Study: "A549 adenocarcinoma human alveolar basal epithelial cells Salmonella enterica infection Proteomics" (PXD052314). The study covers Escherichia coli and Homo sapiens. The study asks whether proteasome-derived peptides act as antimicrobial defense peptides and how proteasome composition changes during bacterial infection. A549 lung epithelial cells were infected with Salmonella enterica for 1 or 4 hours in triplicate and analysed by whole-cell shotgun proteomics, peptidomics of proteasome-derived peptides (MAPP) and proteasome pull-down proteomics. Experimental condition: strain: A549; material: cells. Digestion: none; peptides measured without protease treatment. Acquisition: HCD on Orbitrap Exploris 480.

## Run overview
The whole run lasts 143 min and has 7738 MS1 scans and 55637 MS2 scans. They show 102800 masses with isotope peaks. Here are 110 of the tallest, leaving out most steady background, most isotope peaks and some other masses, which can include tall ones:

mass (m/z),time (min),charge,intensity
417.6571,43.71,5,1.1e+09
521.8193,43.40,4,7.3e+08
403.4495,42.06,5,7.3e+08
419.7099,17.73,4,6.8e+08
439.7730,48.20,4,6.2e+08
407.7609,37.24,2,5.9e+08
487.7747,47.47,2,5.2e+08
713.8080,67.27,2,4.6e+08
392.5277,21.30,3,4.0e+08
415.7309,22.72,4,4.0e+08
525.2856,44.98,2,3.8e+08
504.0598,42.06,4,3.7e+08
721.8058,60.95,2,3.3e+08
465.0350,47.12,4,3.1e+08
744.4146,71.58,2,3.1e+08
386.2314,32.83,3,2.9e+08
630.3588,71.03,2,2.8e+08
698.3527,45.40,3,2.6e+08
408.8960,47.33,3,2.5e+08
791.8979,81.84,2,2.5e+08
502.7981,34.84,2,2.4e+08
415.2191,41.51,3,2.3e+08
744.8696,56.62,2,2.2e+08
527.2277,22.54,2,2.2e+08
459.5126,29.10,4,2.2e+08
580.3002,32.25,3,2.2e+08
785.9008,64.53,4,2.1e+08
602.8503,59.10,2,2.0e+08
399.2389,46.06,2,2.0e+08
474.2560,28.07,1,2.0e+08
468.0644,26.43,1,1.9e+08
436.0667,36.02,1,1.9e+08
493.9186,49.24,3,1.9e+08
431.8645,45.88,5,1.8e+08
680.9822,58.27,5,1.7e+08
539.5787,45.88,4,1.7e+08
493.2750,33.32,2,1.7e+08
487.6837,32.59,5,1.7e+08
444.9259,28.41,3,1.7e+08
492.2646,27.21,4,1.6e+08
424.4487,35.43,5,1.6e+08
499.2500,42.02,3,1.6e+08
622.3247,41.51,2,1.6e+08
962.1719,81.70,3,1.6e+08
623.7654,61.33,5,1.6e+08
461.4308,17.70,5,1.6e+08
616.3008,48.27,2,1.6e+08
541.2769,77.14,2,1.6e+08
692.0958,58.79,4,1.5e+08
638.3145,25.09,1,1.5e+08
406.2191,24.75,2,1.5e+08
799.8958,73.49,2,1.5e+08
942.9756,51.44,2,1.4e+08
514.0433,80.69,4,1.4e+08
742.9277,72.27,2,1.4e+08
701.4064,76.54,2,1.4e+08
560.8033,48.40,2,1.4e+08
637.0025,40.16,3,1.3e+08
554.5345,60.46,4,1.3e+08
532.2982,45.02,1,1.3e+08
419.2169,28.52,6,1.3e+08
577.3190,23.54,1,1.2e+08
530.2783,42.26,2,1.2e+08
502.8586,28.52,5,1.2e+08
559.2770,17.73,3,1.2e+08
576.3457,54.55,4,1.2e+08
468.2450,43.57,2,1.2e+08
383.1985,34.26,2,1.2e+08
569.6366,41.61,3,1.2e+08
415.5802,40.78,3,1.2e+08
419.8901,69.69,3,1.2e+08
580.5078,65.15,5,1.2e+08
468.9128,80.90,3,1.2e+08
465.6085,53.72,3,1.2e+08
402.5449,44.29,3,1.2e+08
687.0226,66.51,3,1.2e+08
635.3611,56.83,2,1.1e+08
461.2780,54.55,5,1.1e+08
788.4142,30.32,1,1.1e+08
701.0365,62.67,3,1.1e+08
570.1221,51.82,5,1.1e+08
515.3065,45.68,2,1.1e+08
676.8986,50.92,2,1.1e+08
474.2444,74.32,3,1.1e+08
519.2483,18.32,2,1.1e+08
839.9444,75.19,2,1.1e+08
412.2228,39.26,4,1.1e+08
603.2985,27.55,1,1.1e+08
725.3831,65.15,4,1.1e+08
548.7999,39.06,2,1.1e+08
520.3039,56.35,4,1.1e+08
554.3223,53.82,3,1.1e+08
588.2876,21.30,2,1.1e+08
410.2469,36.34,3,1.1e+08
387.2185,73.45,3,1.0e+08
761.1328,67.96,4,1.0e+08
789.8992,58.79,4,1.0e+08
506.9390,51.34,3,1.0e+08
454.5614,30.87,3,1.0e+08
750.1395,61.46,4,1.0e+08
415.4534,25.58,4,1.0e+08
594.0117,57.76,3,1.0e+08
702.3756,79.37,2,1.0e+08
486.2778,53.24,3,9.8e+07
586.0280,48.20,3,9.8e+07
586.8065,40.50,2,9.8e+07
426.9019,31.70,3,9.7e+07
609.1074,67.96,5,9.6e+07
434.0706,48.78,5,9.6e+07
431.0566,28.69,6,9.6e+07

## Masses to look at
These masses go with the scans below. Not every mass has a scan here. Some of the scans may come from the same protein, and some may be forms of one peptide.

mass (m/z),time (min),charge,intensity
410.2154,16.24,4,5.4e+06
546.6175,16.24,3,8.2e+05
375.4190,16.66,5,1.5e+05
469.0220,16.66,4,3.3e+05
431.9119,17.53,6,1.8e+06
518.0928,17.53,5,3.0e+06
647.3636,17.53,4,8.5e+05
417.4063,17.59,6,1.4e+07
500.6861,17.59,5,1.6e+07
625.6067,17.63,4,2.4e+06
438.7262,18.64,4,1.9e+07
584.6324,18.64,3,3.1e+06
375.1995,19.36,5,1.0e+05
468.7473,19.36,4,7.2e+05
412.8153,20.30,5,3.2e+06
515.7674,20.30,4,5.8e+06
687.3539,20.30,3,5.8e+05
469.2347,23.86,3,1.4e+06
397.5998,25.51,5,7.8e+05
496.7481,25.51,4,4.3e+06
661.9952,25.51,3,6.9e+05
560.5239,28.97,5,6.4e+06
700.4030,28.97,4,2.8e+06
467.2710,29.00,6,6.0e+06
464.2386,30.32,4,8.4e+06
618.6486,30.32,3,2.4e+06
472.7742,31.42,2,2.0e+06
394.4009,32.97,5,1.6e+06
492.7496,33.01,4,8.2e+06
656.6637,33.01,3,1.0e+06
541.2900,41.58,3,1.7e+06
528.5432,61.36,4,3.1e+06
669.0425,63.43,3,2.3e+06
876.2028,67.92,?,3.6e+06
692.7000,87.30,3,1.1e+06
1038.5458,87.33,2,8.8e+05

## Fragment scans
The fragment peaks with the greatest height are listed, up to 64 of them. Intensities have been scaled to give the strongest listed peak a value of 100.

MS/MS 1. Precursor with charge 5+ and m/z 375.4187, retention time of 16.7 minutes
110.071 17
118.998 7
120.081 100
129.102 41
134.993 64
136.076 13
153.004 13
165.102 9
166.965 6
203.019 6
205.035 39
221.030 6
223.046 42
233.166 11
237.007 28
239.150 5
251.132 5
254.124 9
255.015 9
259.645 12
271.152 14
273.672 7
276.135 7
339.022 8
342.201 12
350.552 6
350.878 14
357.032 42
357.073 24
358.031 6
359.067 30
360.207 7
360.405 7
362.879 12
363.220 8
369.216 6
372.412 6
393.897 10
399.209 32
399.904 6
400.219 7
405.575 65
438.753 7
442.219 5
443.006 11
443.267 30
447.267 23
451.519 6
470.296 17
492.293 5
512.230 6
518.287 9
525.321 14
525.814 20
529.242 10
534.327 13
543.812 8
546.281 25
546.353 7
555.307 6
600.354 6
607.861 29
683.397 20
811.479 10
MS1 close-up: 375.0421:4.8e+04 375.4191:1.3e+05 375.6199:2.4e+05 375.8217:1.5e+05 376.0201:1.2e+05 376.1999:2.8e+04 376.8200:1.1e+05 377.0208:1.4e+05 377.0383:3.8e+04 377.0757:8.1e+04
Fragment annotation:
447.267 → y4
273.672 → y5^2
683.397 → y6
342.201 → y6^2
470.296 → y8^2
534.327 → y9^2
607.861 → y10^2
405.575 → y10^3
443.267 → y11^3
492.293 → y12^3
271.152 → b2
399.209 → b3
546.281 → b4
129.102 → y1-H2O
525.321 → y9-H2O^2
525.814 → y9-NH3^2
254.124 → b2-NH3
518.287 → a4
276.135 → QF internal
110.071 → immonium H
120.081 → immonium F
Plausible peptides: {"NRQFLFQKKHVGRSK": 0.99}

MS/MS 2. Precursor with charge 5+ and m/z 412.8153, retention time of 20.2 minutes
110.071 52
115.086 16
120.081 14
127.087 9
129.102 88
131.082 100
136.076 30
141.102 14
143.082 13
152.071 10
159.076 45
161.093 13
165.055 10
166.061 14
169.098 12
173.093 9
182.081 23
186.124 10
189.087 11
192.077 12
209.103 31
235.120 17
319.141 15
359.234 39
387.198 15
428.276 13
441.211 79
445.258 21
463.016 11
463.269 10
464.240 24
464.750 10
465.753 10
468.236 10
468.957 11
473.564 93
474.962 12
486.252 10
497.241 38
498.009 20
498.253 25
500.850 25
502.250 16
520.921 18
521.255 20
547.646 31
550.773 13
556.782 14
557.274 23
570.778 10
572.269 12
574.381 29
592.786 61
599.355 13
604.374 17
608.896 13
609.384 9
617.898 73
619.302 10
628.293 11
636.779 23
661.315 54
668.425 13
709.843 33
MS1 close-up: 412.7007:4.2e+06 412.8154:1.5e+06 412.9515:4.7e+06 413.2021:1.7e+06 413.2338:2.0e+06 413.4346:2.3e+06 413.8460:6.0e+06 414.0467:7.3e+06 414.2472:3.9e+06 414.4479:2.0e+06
Fragment annotation:
604.374 → y5
359.234 → y6^2
445.258 → y8^2
464.240 → b9^2
189.087 → y2-H2O
173.093 → a2
Plausible peptides: {"AEARARASNEDGDIKRIST": 0.60}

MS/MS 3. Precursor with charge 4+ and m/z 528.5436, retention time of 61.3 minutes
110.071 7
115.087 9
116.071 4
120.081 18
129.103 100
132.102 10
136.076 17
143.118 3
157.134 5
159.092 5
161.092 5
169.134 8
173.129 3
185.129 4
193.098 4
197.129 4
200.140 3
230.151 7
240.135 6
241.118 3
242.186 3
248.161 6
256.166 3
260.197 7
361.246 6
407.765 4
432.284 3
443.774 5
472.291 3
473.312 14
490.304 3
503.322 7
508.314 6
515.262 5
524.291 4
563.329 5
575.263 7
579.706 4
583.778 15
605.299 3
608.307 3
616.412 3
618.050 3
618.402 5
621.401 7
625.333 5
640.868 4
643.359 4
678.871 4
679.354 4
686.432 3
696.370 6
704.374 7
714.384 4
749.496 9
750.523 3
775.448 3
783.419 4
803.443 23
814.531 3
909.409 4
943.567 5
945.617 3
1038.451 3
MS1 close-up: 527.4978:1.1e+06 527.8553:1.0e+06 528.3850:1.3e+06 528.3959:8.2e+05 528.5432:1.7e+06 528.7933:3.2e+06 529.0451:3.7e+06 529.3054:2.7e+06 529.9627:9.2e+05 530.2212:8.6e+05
Fragment annotation:
132.102 → y1
260.197 → y2
361.246 → y3
508.314 → y4
621.401 → y5
749.496 → y6
945.617 → y8
473.312 → y8^2
640.868 → y11^2
515.262 → b4
643.359 → b5
583.778 → b10^2
242.186 → y2-H2O
490.304 → y4-H2O
240.135 → b2-H2O
241.118 → b2-NH3
575.263 → b10-NH3^2
230.151 → a2
524.291 → precursor-NH3^4
120.081 → immonium F
136.076 → immonium Y
159.092 → immonium W
Plausible peptides: {"KEWAKSTGYDPVKLFTKL": 0.99}

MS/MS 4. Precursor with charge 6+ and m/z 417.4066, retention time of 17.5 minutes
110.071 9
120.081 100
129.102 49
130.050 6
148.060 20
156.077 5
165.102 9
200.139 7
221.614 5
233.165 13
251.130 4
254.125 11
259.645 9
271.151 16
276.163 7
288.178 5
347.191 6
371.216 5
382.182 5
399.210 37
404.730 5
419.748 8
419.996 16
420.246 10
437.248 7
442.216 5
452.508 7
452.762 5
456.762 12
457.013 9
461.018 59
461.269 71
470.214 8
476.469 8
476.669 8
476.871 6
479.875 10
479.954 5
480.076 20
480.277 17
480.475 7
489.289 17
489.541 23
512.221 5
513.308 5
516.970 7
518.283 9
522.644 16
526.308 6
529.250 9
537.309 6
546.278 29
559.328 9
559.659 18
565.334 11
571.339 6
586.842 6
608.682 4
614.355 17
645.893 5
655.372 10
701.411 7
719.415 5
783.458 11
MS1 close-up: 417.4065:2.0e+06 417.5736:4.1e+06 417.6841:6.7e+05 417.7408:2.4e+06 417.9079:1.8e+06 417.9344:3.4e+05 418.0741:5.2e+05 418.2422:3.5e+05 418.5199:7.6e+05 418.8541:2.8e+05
Compared with scan 1, the neutral mass is about 626.34 Da heavier. Recurring here: that scan's b2, b3 and b4. Moved by the same mass, divided by the ion's charge: scan 1's y5^2 to 586.842 (y11^2 here), y6^2 to 655.372 (y12^2 here), y8^2 to 783.458 (y14^2 here), y10^3 to 614.355 (y16^3 here).
Fragment annotation:
148.060 → y1
347.191 → y3
537.309 → y10^2
586.842 → y11^2
655.372 → y12^2
437.248 → y12^3
719.415 → y13^2
479.954 → y13^3
783.458 → y14^2
522.644 → y14^3
565.334 → y15^3
614.355 → y16^3
271.151 → b2
399.210 → b3
546.278 → b4
130.050 → y1-H2O
254.125 → b2-NH3
382.182 → b3-NH3
529.250 → b4-NH3
371.216 → a3
518.283 → a4
110.071 → immonium H
120.081 → immonium F
Plausible peptides: {"NRQFLFQKKHVGRSKAQVAKE": 0.99}

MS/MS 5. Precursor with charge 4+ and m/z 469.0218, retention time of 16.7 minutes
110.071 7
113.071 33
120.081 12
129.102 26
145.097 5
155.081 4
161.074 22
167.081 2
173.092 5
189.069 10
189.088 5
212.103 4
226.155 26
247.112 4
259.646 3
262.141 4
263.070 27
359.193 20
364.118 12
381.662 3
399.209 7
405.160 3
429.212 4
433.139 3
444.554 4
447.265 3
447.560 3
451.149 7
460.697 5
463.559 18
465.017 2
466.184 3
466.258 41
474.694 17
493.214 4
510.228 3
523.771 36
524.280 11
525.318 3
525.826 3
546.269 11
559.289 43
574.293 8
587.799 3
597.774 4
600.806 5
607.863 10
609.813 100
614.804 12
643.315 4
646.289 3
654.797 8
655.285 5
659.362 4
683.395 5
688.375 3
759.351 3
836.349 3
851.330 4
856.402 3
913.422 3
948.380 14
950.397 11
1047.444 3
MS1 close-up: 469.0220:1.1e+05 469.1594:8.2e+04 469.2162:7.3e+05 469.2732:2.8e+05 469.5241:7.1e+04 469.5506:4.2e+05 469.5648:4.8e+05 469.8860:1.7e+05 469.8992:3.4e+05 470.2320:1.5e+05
The same neutral mass as scan 1, in a different charge state and at about the same time. Recurring here: scan 1's b3, b4, y4, y6 and y10^2.
Fragment annotation:
447.265 → y4
683.395 → y6
607.863 → y10^2
399.209 → b3
546.269 → b4
659.362 → b5
129.102 → y1-H2O
525.318 → y9-H2O^2
110.071 → immonium H
120.081 → immonium F
Plausible peptides: {"NRQFLFQKKHVGRSK": 0.90}
Apparently also in the isolation window: PNSGHGPDGEVPKD, 3+, precursor 469.22. Ions: b2 212.103, y2 262.141, y3 359.193, b5 493.214, y7 759.351, y8 856.402, y9 913.422, b10 948.380, b11 1047.444

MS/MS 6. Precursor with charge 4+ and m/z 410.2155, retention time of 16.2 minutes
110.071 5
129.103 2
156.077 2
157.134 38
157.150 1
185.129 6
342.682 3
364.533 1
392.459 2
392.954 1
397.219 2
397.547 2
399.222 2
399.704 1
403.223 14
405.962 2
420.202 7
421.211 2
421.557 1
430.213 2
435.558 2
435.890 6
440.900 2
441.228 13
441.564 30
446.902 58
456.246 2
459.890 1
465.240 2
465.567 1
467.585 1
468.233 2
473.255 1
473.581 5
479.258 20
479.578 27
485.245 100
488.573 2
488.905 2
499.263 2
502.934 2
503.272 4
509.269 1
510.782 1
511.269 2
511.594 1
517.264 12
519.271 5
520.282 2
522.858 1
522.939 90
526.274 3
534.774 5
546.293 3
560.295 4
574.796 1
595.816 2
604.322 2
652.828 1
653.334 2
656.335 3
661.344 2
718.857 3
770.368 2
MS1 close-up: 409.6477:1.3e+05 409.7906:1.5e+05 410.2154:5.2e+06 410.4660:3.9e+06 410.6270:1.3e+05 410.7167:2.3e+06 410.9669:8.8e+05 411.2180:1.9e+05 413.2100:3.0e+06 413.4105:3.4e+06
Fragment annotation:
420.202 → y3
519.271 → y4
656.335 → y5
770.368 → y6
499.263 → y8^2
534.774 → y9^2
446.902 → y11^3
485.245 → y12^3
522.939 → y13^3
392.459 → y13^4
185.129 → b2
560.295 → b10^2
604.322 → y10-NH3^2
661.344 → y11-NH3^2
718.857 → y12-NH3^2
157.134 → a2
405.962 → precursor-NH3^4
110.071 → immonium H
Plausible peptides: {"ALDNRAARNHVNRM": 0.99}

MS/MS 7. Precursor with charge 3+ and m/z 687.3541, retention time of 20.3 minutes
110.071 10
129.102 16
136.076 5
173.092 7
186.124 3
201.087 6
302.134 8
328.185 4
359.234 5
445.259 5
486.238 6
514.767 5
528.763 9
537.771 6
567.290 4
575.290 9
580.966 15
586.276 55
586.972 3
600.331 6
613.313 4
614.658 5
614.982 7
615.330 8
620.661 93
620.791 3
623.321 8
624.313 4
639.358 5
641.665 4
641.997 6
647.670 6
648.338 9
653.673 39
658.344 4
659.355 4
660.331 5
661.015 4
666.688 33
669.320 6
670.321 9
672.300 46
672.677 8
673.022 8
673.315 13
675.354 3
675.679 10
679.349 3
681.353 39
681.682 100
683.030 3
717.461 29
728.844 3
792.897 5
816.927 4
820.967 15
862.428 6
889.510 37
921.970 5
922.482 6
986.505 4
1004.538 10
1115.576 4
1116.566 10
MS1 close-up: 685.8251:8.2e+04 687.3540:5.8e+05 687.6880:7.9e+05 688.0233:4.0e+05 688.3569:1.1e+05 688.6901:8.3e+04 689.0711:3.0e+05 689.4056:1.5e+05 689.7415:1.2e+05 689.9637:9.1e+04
Fragment annotation:
717.461 → y6
359.234 → y6^2
889.510 → y8
445.259 → y8^2
1004.538 → y9
567.290 → y10^2
624.313 → y11^2
620.661 → y17^3
201.087 → b2
328.185 → b6^2
528.763 → b10^2
586.276 → b11^2
672.300 → b13^2
728.844 → b14^2
792.897 → b15^2
1115.576 → y10-H2O
921.970 → y17-NH3^2
986.505 → y18-NH3^2
862.428 → b16-NH3^2
173.092 → a2
681.353 → precursor-H2O^3
681.682 → precursor-NH3^3
Plausible peptides: {"AEARARASNEDGDIKRIST": 0.99}

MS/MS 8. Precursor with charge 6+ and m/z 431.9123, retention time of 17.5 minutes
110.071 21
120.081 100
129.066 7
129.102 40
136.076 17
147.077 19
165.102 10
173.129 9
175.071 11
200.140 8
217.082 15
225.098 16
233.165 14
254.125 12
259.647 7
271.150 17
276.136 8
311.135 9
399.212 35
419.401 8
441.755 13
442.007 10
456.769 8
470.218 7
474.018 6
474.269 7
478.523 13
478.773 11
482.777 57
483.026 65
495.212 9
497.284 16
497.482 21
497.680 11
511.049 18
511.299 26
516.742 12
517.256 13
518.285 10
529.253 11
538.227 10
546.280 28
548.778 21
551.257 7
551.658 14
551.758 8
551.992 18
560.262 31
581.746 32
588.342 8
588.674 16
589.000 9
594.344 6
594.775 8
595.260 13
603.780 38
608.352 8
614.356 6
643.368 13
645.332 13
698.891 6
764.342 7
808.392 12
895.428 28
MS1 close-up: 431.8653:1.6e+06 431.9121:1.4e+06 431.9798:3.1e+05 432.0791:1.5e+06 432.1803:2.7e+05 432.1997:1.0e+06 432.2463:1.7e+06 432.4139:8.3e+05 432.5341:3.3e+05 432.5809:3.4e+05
Against scan 4, this peptide measures about 87.03 Da heavier. The peaks in common include that scan's b2, b3 and b4. Shifted by that mass, divided by the ion's charge: that scan's y12^2 to 698.891 (y13^2 here), y14^3 to 551.658 (y15^3 here), y15^3 to 594.344 (y16^3 here), y16^3 to 643.368 (y17^3 here).
Fragment annotation:
474.269 → y9^2
698.891 → y13^2
551.658 → y15^3
594.344 → y16^3
643.368 → y17^3
271.150 → b2
399.212 → b3
546.280 → b4
217.082 → y2-H2O
254.125 → b2-NH3
529.253 → b4-NH3
518.285 → a4
110.071 → immonium H
120.081 → immonium F
551.992 → y15^3 iso1
Plausible peptides: {"NRQFLFQKKHVGRSKAQVAKES": 0.90}

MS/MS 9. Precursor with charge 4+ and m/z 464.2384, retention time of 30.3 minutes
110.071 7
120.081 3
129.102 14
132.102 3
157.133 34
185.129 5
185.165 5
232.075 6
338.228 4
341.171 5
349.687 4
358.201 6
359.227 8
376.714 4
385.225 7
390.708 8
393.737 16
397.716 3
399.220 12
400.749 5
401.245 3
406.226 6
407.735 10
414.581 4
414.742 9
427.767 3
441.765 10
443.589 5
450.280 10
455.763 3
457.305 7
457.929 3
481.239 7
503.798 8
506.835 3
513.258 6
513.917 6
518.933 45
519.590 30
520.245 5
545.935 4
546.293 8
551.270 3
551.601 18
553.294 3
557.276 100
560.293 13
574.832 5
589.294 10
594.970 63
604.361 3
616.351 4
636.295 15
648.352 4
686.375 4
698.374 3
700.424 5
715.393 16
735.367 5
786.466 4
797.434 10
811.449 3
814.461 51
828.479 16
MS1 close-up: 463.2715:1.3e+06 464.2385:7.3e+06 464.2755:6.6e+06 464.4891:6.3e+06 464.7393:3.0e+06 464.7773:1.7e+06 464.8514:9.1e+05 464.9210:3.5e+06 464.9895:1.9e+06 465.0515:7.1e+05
Compared with scan 6, the neutral mass is about 216.09 Da heavier. Recurring here: that scan's b2 and b10^2. Shifted by that mass, divided by the ion's charge: scan 6's y3 to 636.295 (y5 here), y4 to 735.367 (y6 here), y11^3 to 518.933 (y13^3 here), y12^3 to 557.276 (y14^3 here), y13^3 to 594.970 (y15^3 here).
Fragment annotation:
132.102 → y1
636.295 → y5
735.367 → y6
518.933 → y13^3
557.276 → y14^3
594.970 → y15^3
185.129 → b2
560.293 → b10^2
157.133 → a2
110.071 → immonium H
Plausible peptides: {"ALDNRAARNHVNRMCL": 0.90}

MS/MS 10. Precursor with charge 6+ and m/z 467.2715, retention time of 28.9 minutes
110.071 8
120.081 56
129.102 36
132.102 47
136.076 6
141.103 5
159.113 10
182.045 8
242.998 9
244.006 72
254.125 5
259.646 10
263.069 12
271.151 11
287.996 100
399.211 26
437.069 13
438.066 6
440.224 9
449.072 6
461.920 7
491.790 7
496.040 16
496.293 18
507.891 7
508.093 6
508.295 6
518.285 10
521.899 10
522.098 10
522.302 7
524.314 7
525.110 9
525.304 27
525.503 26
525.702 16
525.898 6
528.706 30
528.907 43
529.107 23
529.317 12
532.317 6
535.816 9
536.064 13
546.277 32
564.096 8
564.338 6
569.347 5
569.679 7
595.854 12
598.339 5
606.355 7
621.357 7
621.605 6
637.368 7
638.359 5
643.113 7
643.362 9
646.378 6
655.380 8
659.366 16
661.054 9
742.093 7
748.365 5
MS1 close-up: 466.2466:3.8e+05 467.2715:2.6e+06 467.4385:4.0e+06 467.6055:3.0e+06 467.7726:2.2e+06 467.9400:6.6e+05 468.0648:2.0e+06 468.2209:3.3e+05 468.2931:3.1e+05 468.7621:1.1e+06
Relative to scan 8, this peptide measures about 212.16 Da heavier. Recurring here: that scan's b2, b3 and b4.
Fragment annotation:
132.102 → y1
646.378 → y6
271.151 → b2
399.211 → b3
546.277 → b4
659.366 → b5
742.093 → b19^3
254.125 → b2-NH3
518.285 → a4
110.071 → immonium H
120.081 → immonium F
Plausible peptides: {"NRQFLFQKKHVGRSKAQVAKESVL": 0.90}

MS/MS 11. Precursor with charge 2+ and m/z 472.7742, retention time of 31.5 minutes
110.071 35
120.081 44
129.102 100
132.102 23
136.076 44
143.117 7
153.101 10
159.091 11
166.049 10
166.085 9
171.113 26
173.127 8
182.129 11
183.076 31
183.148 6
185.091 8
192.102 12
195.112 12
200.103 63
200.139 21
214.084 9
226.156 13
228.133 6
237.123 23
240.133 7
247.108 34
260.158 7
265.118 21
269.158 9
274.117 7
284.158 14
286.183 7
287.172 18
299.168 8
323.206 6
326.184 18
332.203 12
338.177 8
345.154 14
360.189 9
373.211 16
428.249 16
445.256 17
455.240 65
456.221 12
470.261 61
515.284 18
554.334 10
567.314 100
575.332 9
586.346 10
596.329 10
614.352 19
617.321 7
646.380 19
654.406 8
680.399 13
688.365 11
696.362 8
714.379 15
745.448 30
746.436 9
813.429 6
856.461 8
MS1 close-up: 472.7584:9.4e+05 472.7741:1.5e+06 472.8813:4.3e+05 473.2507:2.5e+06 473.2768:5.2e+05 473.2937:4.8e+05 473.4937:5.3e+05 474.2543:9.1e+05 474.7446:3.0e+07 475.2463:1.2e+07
Fragment annotation:
132.102 → y1
646.380 → y6
745.448 → y7
200.103 → b2
299.168 → b3
714.379 → b7
428.249 → y8-H2O^2
183.076 → b2-NH3
696.362 → b7-H2O
Plausible peptides: {"AQVAKESVL": 0.98}

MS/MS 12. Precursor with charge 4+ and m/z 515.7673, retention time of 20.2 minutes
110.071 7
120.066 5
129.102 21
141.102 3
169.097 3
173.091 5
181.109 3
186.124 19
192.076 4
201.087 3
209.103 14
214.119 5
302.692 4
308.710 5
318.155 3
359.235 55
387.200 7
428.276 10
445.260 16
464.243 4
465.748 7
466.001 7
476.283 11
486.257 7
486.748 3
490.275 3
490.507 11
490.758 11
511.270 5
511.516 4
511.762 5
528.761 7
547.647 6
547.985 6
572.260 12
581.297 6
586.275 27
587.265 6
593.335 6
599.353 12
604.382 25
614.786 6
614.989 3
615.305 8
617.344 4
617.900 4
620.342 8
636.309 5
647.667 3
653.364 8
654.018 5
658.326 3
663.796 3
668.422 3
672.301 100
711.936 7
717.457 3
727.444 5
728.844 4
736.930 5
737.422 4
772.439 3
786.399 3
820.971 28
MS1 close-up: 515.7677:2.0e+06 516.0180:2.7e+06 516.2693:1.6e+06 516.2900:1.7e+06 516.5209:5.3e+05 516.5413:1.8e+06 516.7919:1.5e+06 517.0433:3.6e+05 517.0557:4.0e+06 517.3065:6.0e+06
Same neutral mass as scan 7, in a different charge state and at about the same time. Recurring here: that scan's b2, b10^2, b11^2, b13^2, b14^2, y6, y6^2 and y8^2.
Fragment annotation:
120.066 → y1
476.283 → y4
604.382 → y5
302.692 → y5^2
717.457 → y6
359.235 → y6^2
445.260 → y8^2
465.748 → y17^4
201.087 → b2
464.243 → b9^2
528.761 → b10^2
586.275 → b11^2
614.786 → b12^2
672.301 → b13^2
728.844 → b14^2
647.667 → b18^3
615.305 → y11-H2O^2
173.091 → a2
511.270 → precursor-H2O^4
511.516 → precursor-NH3^4
466.001 → y17^4 iso1
511.762 → precursor-NH3^4 iso1
Plausible peptides: {"AEARARASNEDGDIKRIST": 0.99}

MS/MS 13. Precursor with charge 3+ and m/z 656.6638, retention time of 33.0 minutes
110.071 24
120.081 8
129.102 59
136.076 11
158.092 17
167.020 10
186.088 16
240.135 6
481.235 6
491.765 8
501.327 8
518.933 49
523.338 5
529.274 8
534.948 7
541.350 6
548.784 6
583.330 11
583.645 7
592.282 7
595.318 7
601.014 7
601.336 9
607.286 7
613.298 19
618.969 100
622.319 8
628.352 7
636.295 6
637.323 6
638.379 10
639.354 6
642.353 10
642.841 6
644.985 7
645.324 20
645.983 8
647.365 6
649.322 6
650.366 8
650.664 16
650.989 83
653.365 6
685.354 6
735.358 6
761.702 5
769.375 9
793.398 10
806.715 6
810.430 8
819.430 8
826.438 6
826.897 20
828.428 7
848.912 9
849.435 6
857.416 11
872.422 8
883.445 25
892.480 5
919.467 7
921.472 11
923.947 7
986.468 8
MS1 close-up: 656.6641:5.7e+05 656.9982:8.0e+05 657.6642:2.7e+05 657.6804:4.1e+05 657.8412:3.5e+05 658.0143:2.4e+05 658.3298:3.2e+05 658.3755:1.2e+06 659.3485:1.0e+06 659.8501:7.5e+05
Fragment annotation:
636.295 → y5
735.358 → y6
872.422 → y7
986.468 → y8
186.088 → b2
491.765 → b9^2
548.784 → b10^2
769.375 → y13-NH3^2
826.897 → y14-NH3^2
883.445 → y15-NH3^2
793.398 → b14-NH3^2
158.092 → a2
650.664 → precursor-H2O^3
650.989 → precursor-NH3^3
110.071 → immonium H
Plausible peptides: {"NALDNRAARNHVNRMCL": 0.90}

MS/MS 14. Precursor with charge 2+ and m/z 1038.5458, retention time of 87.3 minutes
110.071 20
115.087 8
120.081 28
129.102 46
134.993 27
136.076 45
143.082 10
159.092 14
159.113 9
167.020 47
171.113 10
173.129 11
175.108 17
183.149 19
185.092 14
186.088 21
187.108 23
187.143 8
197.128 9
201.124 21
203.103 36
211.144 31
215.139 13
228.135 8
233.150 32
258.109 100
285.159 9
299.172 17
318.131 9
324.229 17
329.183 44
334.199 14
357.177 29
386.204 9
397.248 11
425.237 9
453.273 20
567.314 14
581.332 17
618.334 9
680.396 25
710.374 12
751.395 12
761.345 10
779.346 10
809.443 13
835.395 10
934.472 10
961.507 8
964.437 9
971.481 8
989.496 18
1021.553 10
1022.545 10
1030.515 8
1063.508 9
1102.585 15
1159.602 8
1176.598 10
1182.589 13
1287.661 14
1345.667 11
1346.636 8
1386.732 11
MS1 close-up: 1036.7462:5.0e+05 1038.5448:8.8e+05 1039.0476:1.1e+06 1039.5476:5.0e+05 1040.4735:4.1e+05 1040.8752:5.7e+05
Fragment annotation:
233.150 → y2
334.199 → y3
1022.545 → y10
143.082 → b2
258.109 → b3
357.177 → b4
567.314 → b6
680.396 → b7
809.443 → b8
1182.589 → b13
1345.667 → b14
215.139 → y2-H2O
115.087 → a2
329.183 → a4
299.172 → LGQ internal
324.229 → PLI internal
386.204 → GQVT internal
425.237 → DVPL internal
453.273 → PLIE internal
136.076 → immonium Y
Plausible peptides: {"AADVPLIESGTAGYLGQVTTI": 0.99}

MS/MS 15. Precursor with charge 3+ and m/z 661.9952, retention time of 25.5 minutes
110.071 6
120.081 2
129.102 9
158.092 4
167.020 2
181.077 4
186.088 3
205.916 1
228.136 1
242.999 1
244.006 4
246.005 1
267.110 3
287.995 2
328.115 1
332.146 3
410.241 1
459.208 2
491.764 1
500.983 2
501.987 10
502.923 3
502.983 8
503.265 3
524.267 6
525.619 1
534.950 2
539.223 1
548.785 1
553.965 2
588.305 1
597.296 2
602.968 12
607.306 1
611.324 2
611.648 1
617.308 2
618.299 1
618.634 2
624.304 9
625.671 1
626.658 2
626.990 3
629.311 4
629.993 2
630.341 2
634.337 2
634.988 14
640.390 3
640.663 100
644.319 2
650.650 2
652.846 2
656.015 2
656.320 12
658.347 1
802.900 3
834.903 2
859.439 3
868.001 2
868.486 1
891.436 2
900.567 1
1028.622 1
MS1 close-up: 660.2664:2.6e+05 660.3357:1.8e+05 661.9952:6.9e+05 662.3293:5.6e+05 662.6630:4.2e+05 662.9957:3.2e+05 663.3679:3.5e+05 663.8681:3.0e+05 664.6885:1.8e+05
Relative to scan 13, the neutral mass is about 15.99 Da heavier. Shared peaks include that scan's b2, b9^2 and b10^2.
Fragment annotation:
186.088 → b2
491.764 → b9^2
548.785 → b10^2
617.308 → b11^2
834.903 → y14-NH3^2
891.436 → y15-NH3^2
658.347 → b12-NH3^2
158.092 → a2
640.663 → precursor-CH4SO^3
656.320 → precursor-NH3^3
110.071 → immonium H
Plausible peptides: {"NALDNRAARNHVNRM[Oxidation]CL": 0.90}

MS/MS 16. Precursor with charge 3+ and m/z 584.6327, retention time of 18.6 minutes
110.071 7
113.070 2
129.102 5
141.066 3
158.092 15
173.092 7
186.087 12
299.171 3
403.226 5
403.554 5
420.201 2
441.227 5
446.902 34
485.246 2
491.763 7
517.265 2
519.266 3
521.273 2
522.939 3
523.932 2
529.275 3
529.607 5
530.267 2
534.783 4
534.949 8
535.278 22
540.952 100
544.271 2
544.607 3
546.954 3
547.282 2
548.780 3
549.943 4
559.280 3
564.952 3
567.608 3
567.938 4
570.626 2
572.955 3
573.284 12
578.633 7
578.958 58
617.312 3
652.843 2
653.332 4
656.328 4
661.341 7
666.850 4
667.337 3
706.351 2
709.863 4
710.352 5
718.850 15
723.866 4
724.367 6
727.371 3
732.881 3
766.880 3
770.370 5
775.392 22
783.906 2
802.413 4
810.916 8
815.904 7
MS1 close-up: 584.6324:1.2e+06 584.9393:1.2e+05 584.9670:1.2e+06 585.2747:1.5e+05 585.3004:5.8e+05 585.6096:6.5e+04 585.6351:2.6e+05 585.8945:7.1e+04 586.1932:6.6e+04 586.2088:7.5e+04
Compared with scan 6, this peptide measures about 114.04 Da heavier. Shared peaks include scan 6's y3, y4, y5, y6, y9^2, y12^3 and y13^3. Shifted by that mass, divided by the ion's charge: scan 6's b2 to 299.171 (b3 here), b10^2 to 617.312 (b11^2 here).
Fragment annotation:
420.201 → y3
519.266 → y4
656.328 → y5
770.370 → y6
534.783 → y9^2
727.371 → y12^2
485.246 → y12^3
783.906 → y13^2
522.939 → y13^3
186.087 → b2
299.171 → b3
491.763 → b9^2
548.780 → b10^2
617.312 → b11^2
666.850 → b12^2
723.866 → b13^2
661.341 → y11-NH3^2
718.850 → y12-NH3^2
775.392 → y13-NH3^2
810.916 → y14-NH3^2
158.092 → a2
578.633 → precursor-H2O^3
578.958 → precursor-NH3^3
110.071 → immonium H
724.367 → b13^2 iso1
Plausible peptides: {"NALDNRAARNHVNRM": 0.99}

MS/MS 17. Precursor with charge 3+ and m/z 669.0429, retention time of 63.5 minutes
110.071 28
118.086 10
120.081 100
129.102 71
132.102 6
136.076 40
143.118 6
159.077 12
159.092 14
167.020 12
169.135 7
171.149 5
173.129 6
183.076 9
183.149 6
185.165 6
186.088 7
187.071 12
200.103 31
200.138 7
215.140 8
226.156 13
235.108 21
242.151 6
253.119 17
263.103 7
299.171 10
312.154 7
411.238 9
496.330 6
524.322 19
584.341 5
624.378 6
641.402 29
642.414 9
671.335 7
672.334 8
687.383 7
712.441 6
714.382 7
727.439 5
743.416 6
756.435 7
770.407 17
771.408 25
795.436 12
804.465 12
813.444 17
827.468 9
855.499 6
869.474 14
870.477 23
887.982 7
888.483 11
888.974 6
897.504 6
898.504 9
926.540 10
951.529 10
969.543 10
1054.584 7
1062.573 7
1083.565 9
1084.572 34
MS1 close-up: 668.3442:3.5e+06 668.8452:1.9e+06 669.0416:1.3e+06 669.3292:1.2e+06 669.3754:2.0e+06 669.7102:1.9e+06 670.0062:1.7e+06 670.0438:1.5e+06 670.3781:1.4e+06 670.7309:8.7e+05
Compared with scan 11, this peptide measures about 1060.57 Da heavier. The peaks in common include that scan's b2, b3 and b7.
Fragment annotation:
118.086 → y1
641.402 → y6
804.465 → y7
951.529 → y8
200.103 → b2
299.171 → b3
714.382 → b7
813.444 → b8
926.540 → b9
1054.584 → b10
795.436 → b14^2
887.982 → b16^2
624.378 → y6-NH3
1062.573 → y9-NH3
183.076 → b2-NH3
411.238 → PKAN internal
524.322 → PKANI internal
120.081 → immonium F
136.076 → immonium Y
888.483 → b16^2 iso1
Plausible peptides: {"AQVAKESVLQFYPKANIV": 0.99}

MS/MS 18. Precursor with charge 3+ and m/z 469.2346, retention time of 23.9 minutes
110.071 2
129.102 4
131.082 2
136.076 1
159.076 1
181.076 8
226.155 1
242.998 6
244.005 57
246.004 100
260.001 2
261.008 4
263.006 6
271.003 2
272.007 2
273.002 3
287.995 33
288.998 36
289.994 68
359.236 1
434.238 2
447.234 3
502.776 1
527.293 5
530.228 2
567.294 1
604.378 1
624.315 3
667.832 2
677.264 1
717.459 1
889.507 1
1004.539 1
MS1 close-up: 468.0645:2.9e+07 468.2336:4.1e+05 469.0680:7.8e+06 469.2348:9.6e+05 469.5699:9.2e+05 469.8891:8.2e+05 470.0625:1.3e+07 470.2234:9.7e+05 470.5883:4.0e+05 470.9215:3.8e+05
Against scan 12, this peptide measures about 654.36 Da lighter. Shared peaks include scan 12's y5, y6 and y6^2.
Fragment annotation:
604.378 → y5
717.459 → y6
359.236 → y6^2
889.507 → y8
1004.539 → y9
502.776 → y9^2
567.294 → y10^2
624.315 → y11^2
667.832 → y12^2
159.076 → b2
131.082 → a2
Plausible peptides: {"ASNEDGDIKRIST": 0.90}

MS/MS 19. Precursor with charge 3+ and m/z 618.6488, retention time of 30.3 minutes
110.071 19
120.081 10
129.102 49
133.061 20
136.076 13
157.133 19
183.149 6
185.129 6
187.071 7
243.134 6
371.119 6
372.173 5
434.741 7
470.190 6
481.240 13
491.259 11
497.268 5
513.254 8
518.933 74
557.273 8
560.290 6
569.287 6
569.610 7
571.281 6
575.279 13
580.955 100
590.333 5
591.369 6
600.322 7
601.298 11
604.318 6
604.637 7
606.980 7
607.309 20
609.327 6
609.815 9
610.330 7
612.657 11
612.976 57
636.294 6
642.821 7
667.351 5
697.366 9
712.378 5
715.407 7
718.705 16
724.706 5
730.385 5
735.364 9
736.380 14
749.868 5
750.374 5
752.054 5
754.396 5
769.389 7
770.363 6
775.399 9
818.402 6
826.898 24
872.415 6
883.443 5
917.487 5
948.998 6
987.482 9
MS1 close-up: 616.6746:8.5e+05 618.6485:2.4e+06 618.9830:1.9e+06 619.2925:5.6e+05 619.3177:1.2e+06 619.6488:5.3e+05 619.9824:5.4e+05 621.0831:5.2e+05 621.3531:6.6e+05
Same neutral mass as scan 9, at another charge and at about the same time. The peaks in common include scan 9's b2, b10^2, y5, y6, y13^3 and y14^3.
Fragment annotation:
636.294 → y5
735.364 → y6
872.415 → y7
607.309 → y10^2
642.821 → y11^2
518.933 → y13^3
557.273 → y14^3
185.129 → b2
712.378 → b7
434.741 → b8^2
560.290 → b10^2
609.815 → b11^2
769.389 → y13-NH3^2
826.898 → y14-NH3^2
883.443 → y15-NH3^2
736.380 → b13-NH3^2
157.133 → a2
612.657 → precursor-H2O^3
612.976 → precursor-NH3^3
110.071 → immonium H
Plausible peptides: {"ALDNRAARNHVNRMCL": 0.99}

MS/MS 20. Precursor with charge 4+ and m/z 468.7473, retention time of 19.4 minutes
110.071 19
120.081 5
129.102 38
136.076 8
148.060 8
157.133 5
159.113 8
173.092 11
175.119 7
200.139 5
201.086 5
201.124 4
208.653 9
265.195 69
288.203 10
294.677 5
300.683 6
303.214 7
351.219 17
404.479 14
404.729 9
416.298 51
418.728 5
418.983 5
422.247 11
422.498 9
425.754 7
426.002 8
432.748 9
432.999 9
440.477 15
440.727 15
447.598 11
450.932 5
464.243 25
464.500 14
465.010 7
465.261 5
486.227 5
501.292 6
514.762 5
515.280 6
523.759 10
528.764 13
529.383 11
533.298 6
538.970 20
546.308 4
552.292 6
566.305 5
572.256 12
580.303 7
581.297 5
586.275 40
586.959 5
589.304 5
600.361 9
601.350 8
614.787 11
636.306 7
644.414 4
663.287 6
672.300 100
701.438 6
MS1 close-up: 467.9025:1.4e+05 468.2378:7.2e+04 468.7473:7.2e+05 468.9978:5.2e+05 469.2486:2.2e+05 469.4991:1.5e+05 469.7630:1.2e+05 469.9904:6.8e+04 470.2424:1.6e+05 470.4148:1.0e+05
Compared with scan 12, this peptide measures about 188.08 Da lighter. Recurring here: scan 12's b2, b9^2, b10^2, b11^2, b12^2 and b13^2. Shifted by that mass, divided by the ion's charge: scan 12's y4 to 288.203 (y2 here), y5 to 416.298 (y3 here), y5^2 to 208.653 (y3^2 here), y6 to 529.383 (y4 here), y6^2 to 265.195 (y4^2 here).
Fragment annotation:
288.203 → y2
416.298 → y3
208.653 → y3^2
529.383 → y4
265.195 → y4^2
644.414 → y5
701.438 → y6
351.219 → y6^2
418.728 → y15^4
201.086 → b2
464.243 → b9^2
528.764 → b10^2
586.275 → b11^2
614.787 → b12^2
672.300 → b13^2
486.227 → b14^3
200.139 → y3-NH3^2
173.092 → a2
Plausible peptides: {"AEARARASNEDGDIKRI": 0.99}

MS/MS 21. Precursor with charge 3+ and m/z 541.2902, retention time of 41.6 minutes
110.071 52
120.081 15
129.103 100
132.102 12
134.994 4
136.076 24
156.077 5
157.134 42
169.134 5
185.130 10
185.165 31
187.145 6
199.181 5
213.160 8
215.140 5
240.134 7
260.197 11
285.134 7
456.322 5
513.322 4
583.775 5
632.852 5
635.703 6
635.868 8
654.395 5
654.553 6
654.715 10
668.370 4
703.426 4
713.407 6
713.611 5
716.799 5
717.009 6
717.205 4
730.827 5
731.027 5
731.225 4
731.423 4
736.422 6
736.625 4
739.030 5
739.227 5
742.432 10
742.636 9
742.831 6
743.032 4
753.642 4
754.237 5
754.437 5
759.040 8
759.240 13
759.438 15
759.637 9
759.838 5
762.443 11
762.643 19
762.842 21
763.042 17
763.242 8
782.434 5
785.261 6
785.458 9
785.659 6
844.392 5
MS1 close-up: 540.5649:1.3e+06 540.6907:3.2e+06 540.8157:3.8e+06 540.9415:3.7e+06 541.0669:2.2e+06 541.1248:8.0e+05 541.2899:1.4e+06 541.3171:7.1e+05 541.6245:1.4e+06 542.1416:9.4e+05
Relative to scan 3, the neutral mass is about 489.30 Da lighter. Shared peaks include scan 3's b10^2, y1 and y2. Moved by the same mass: that scan's y8 to 456.322 (y4 here).
Fragment annotation:
132.102 → y1
260.197 → y2
456.322 → y4
583.775 → b10^2
240.134 → b2-H2O
136.076 → immonium Y
Plausible peptides: {"KEWAKSTGYDPVKL": 0.55}

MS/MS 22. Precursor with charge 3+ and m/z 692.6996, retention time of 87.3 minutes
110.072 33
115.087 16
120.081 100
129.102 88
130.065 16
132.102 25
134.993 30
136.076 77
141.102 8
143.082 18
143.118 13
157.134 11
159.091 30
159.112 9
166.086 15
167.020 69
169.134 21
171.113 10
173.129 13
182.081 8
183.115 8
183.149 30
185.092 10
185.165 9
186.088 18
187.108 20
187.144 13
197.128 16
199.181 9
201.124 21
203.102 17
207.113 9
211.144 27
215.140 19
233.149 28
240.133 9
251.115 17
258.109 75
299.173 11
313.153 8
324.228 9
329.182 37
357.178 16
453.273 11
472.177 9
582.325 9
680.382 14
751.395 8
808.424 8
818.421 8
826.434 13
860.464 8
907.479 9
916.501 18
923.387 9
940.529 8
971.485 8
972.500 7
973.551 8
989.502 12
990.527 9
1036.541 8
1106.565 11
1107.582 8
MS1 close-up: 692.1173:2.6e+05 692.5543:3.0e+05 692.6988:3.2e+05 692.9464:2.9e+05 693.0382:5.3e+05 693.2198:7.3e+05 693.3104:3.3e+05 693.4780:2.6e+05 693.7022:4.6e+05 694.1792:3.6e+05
The same neutral mass as scan 14, at another charge and at about the same time. Shared peaks include scan 14's b2, b3, b4 and y2.
Fragment annotation:
132.102 → y1
233.149 → y2
143.082 → b2
258.109 → b3
357.178 → b4
215.140 → y2-H2O
1106.565 → y11-NH3
1036.541 → b11-H2O
115.087 → a2
329.182 → a4
299.173 → LGQ internal
324.228 → PLI internal
453.273 → PLIE internal
136.076 → immonium Y
Plausible peptides: {"AADVPLIESGTAGYLGQVTTI": 0.90}

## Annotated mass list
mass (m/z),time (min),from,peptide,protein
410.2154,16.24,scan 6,ALDNRAARNHVNRM,UBA2
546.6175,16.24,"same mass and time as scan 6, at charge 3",ALDNRAARNHVNRM,UBA2
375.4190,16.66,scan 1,NRQFLFQKKHVGRSK,UBA2
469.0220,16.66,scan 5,NRQFLFQKKHVGRSK,UBA2
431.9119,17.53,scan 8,NRQFLFQKKHVGRSKAQVAKES,UBA2
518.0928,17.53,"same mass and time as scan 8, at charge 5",NRQFLFQKKHVGRSKAQVAKES,UBA2
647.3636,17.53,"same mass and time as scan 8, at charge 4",NRQFLFQKKHVGRSKAQVAKES,UBA2
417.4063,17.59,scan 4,NRQFLFQKKHVGRSKAQVAKE,UBA2
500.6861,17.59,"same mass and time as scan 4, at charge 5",NRQFLFQKKHVGRSKAQVAKE,UBA2
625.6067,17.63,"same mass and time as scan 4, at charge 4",NRQFLFQKKHVGRSKAQVAKE,UBA2
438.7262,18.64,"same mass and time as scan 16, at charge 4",NALDNRAARNHVNRM,UBA2
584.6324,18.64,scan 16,NALDNRAARNHVNRM,UBA2
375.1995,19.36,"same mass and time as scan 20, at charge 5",AEARARASNEDGDIKRI,UBA2
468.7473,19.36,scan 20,AEARARASNEDGDIKRI,UBA2
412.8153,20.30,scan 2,AEARARASNEDGDIKRIST (uncertain),"UBA2, if the peptide is right"
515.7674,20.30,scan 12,AEARARASNEDGDIKRIST,UBA2
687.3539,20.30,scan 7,AEARARASNEDGDIKRIST,UBA2
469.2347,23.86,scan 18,ASNEDGDIKRIST,UBA2
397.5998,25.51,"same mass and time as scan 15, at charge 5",NALDNRAARNHVNRM[Oxidation]CL,UBA2
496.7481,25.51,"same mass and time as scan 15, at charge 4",NALDNRAARNHVNRM[Oxidation]CL,UBA2
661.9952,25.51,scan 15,NALDNRAARNHVNRM[Oxidation]CL,UBA2
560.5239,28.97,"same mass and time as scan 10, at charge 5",NRQFLFQKKHVGRSKAQVAKESVL,UBA2
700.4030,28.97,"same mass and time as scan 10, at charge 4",NRQFLFQKKHVGRSKAQVAKESVL,UBA2
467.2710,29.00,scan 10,NRQFLFQKKHVGRSKAQVAKESVL,UBA2
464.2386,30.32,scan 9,ALDNRAARNHVNRMCL,UBA2
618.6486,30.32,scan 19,ALDNRAARNHVNRMCL,UBA2
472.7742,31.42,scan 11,AQVAKESVL,UBA2
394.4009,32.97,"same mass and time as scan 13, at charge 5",NALDNRAARNHVNRMCL,UBA2
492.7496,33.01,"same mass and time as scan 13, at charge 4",NALDNRAARNHVNRMCL,UBA2
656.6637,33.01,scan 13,NALDNRAARNHVNRMCL,UBA2
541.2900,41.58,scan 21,KEWAKSTGYDPVKL (uncertain),"UBA2, if the peptide is right"
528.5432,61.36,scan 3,KEWAKSTGYDPVKLFTKL,UBA2
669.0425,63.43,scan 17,AQVAKESVLQFYPKANIV,UBA2
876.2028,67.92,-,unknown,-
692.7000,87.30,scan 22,AADVPLIESGTAGYLGQVTTI,UBA2
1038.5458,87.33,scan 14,AADVPLIESGTAGYLGQVTTI,UBA2

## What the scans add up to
- Scans 1, 3, 4, 5, 6, 7, 8, 9, 10, 11, 12, 13, 14, 15, 16, 17, 18, 19, 20 and 22: 15 peptides of SUMO-activating enzyme subunit 2 (UBA2, Q9UBT2). These scans cover residues 58-90, 114-151 and 222-258 of its 640 residues. Scans 2 and 21 may belong here too.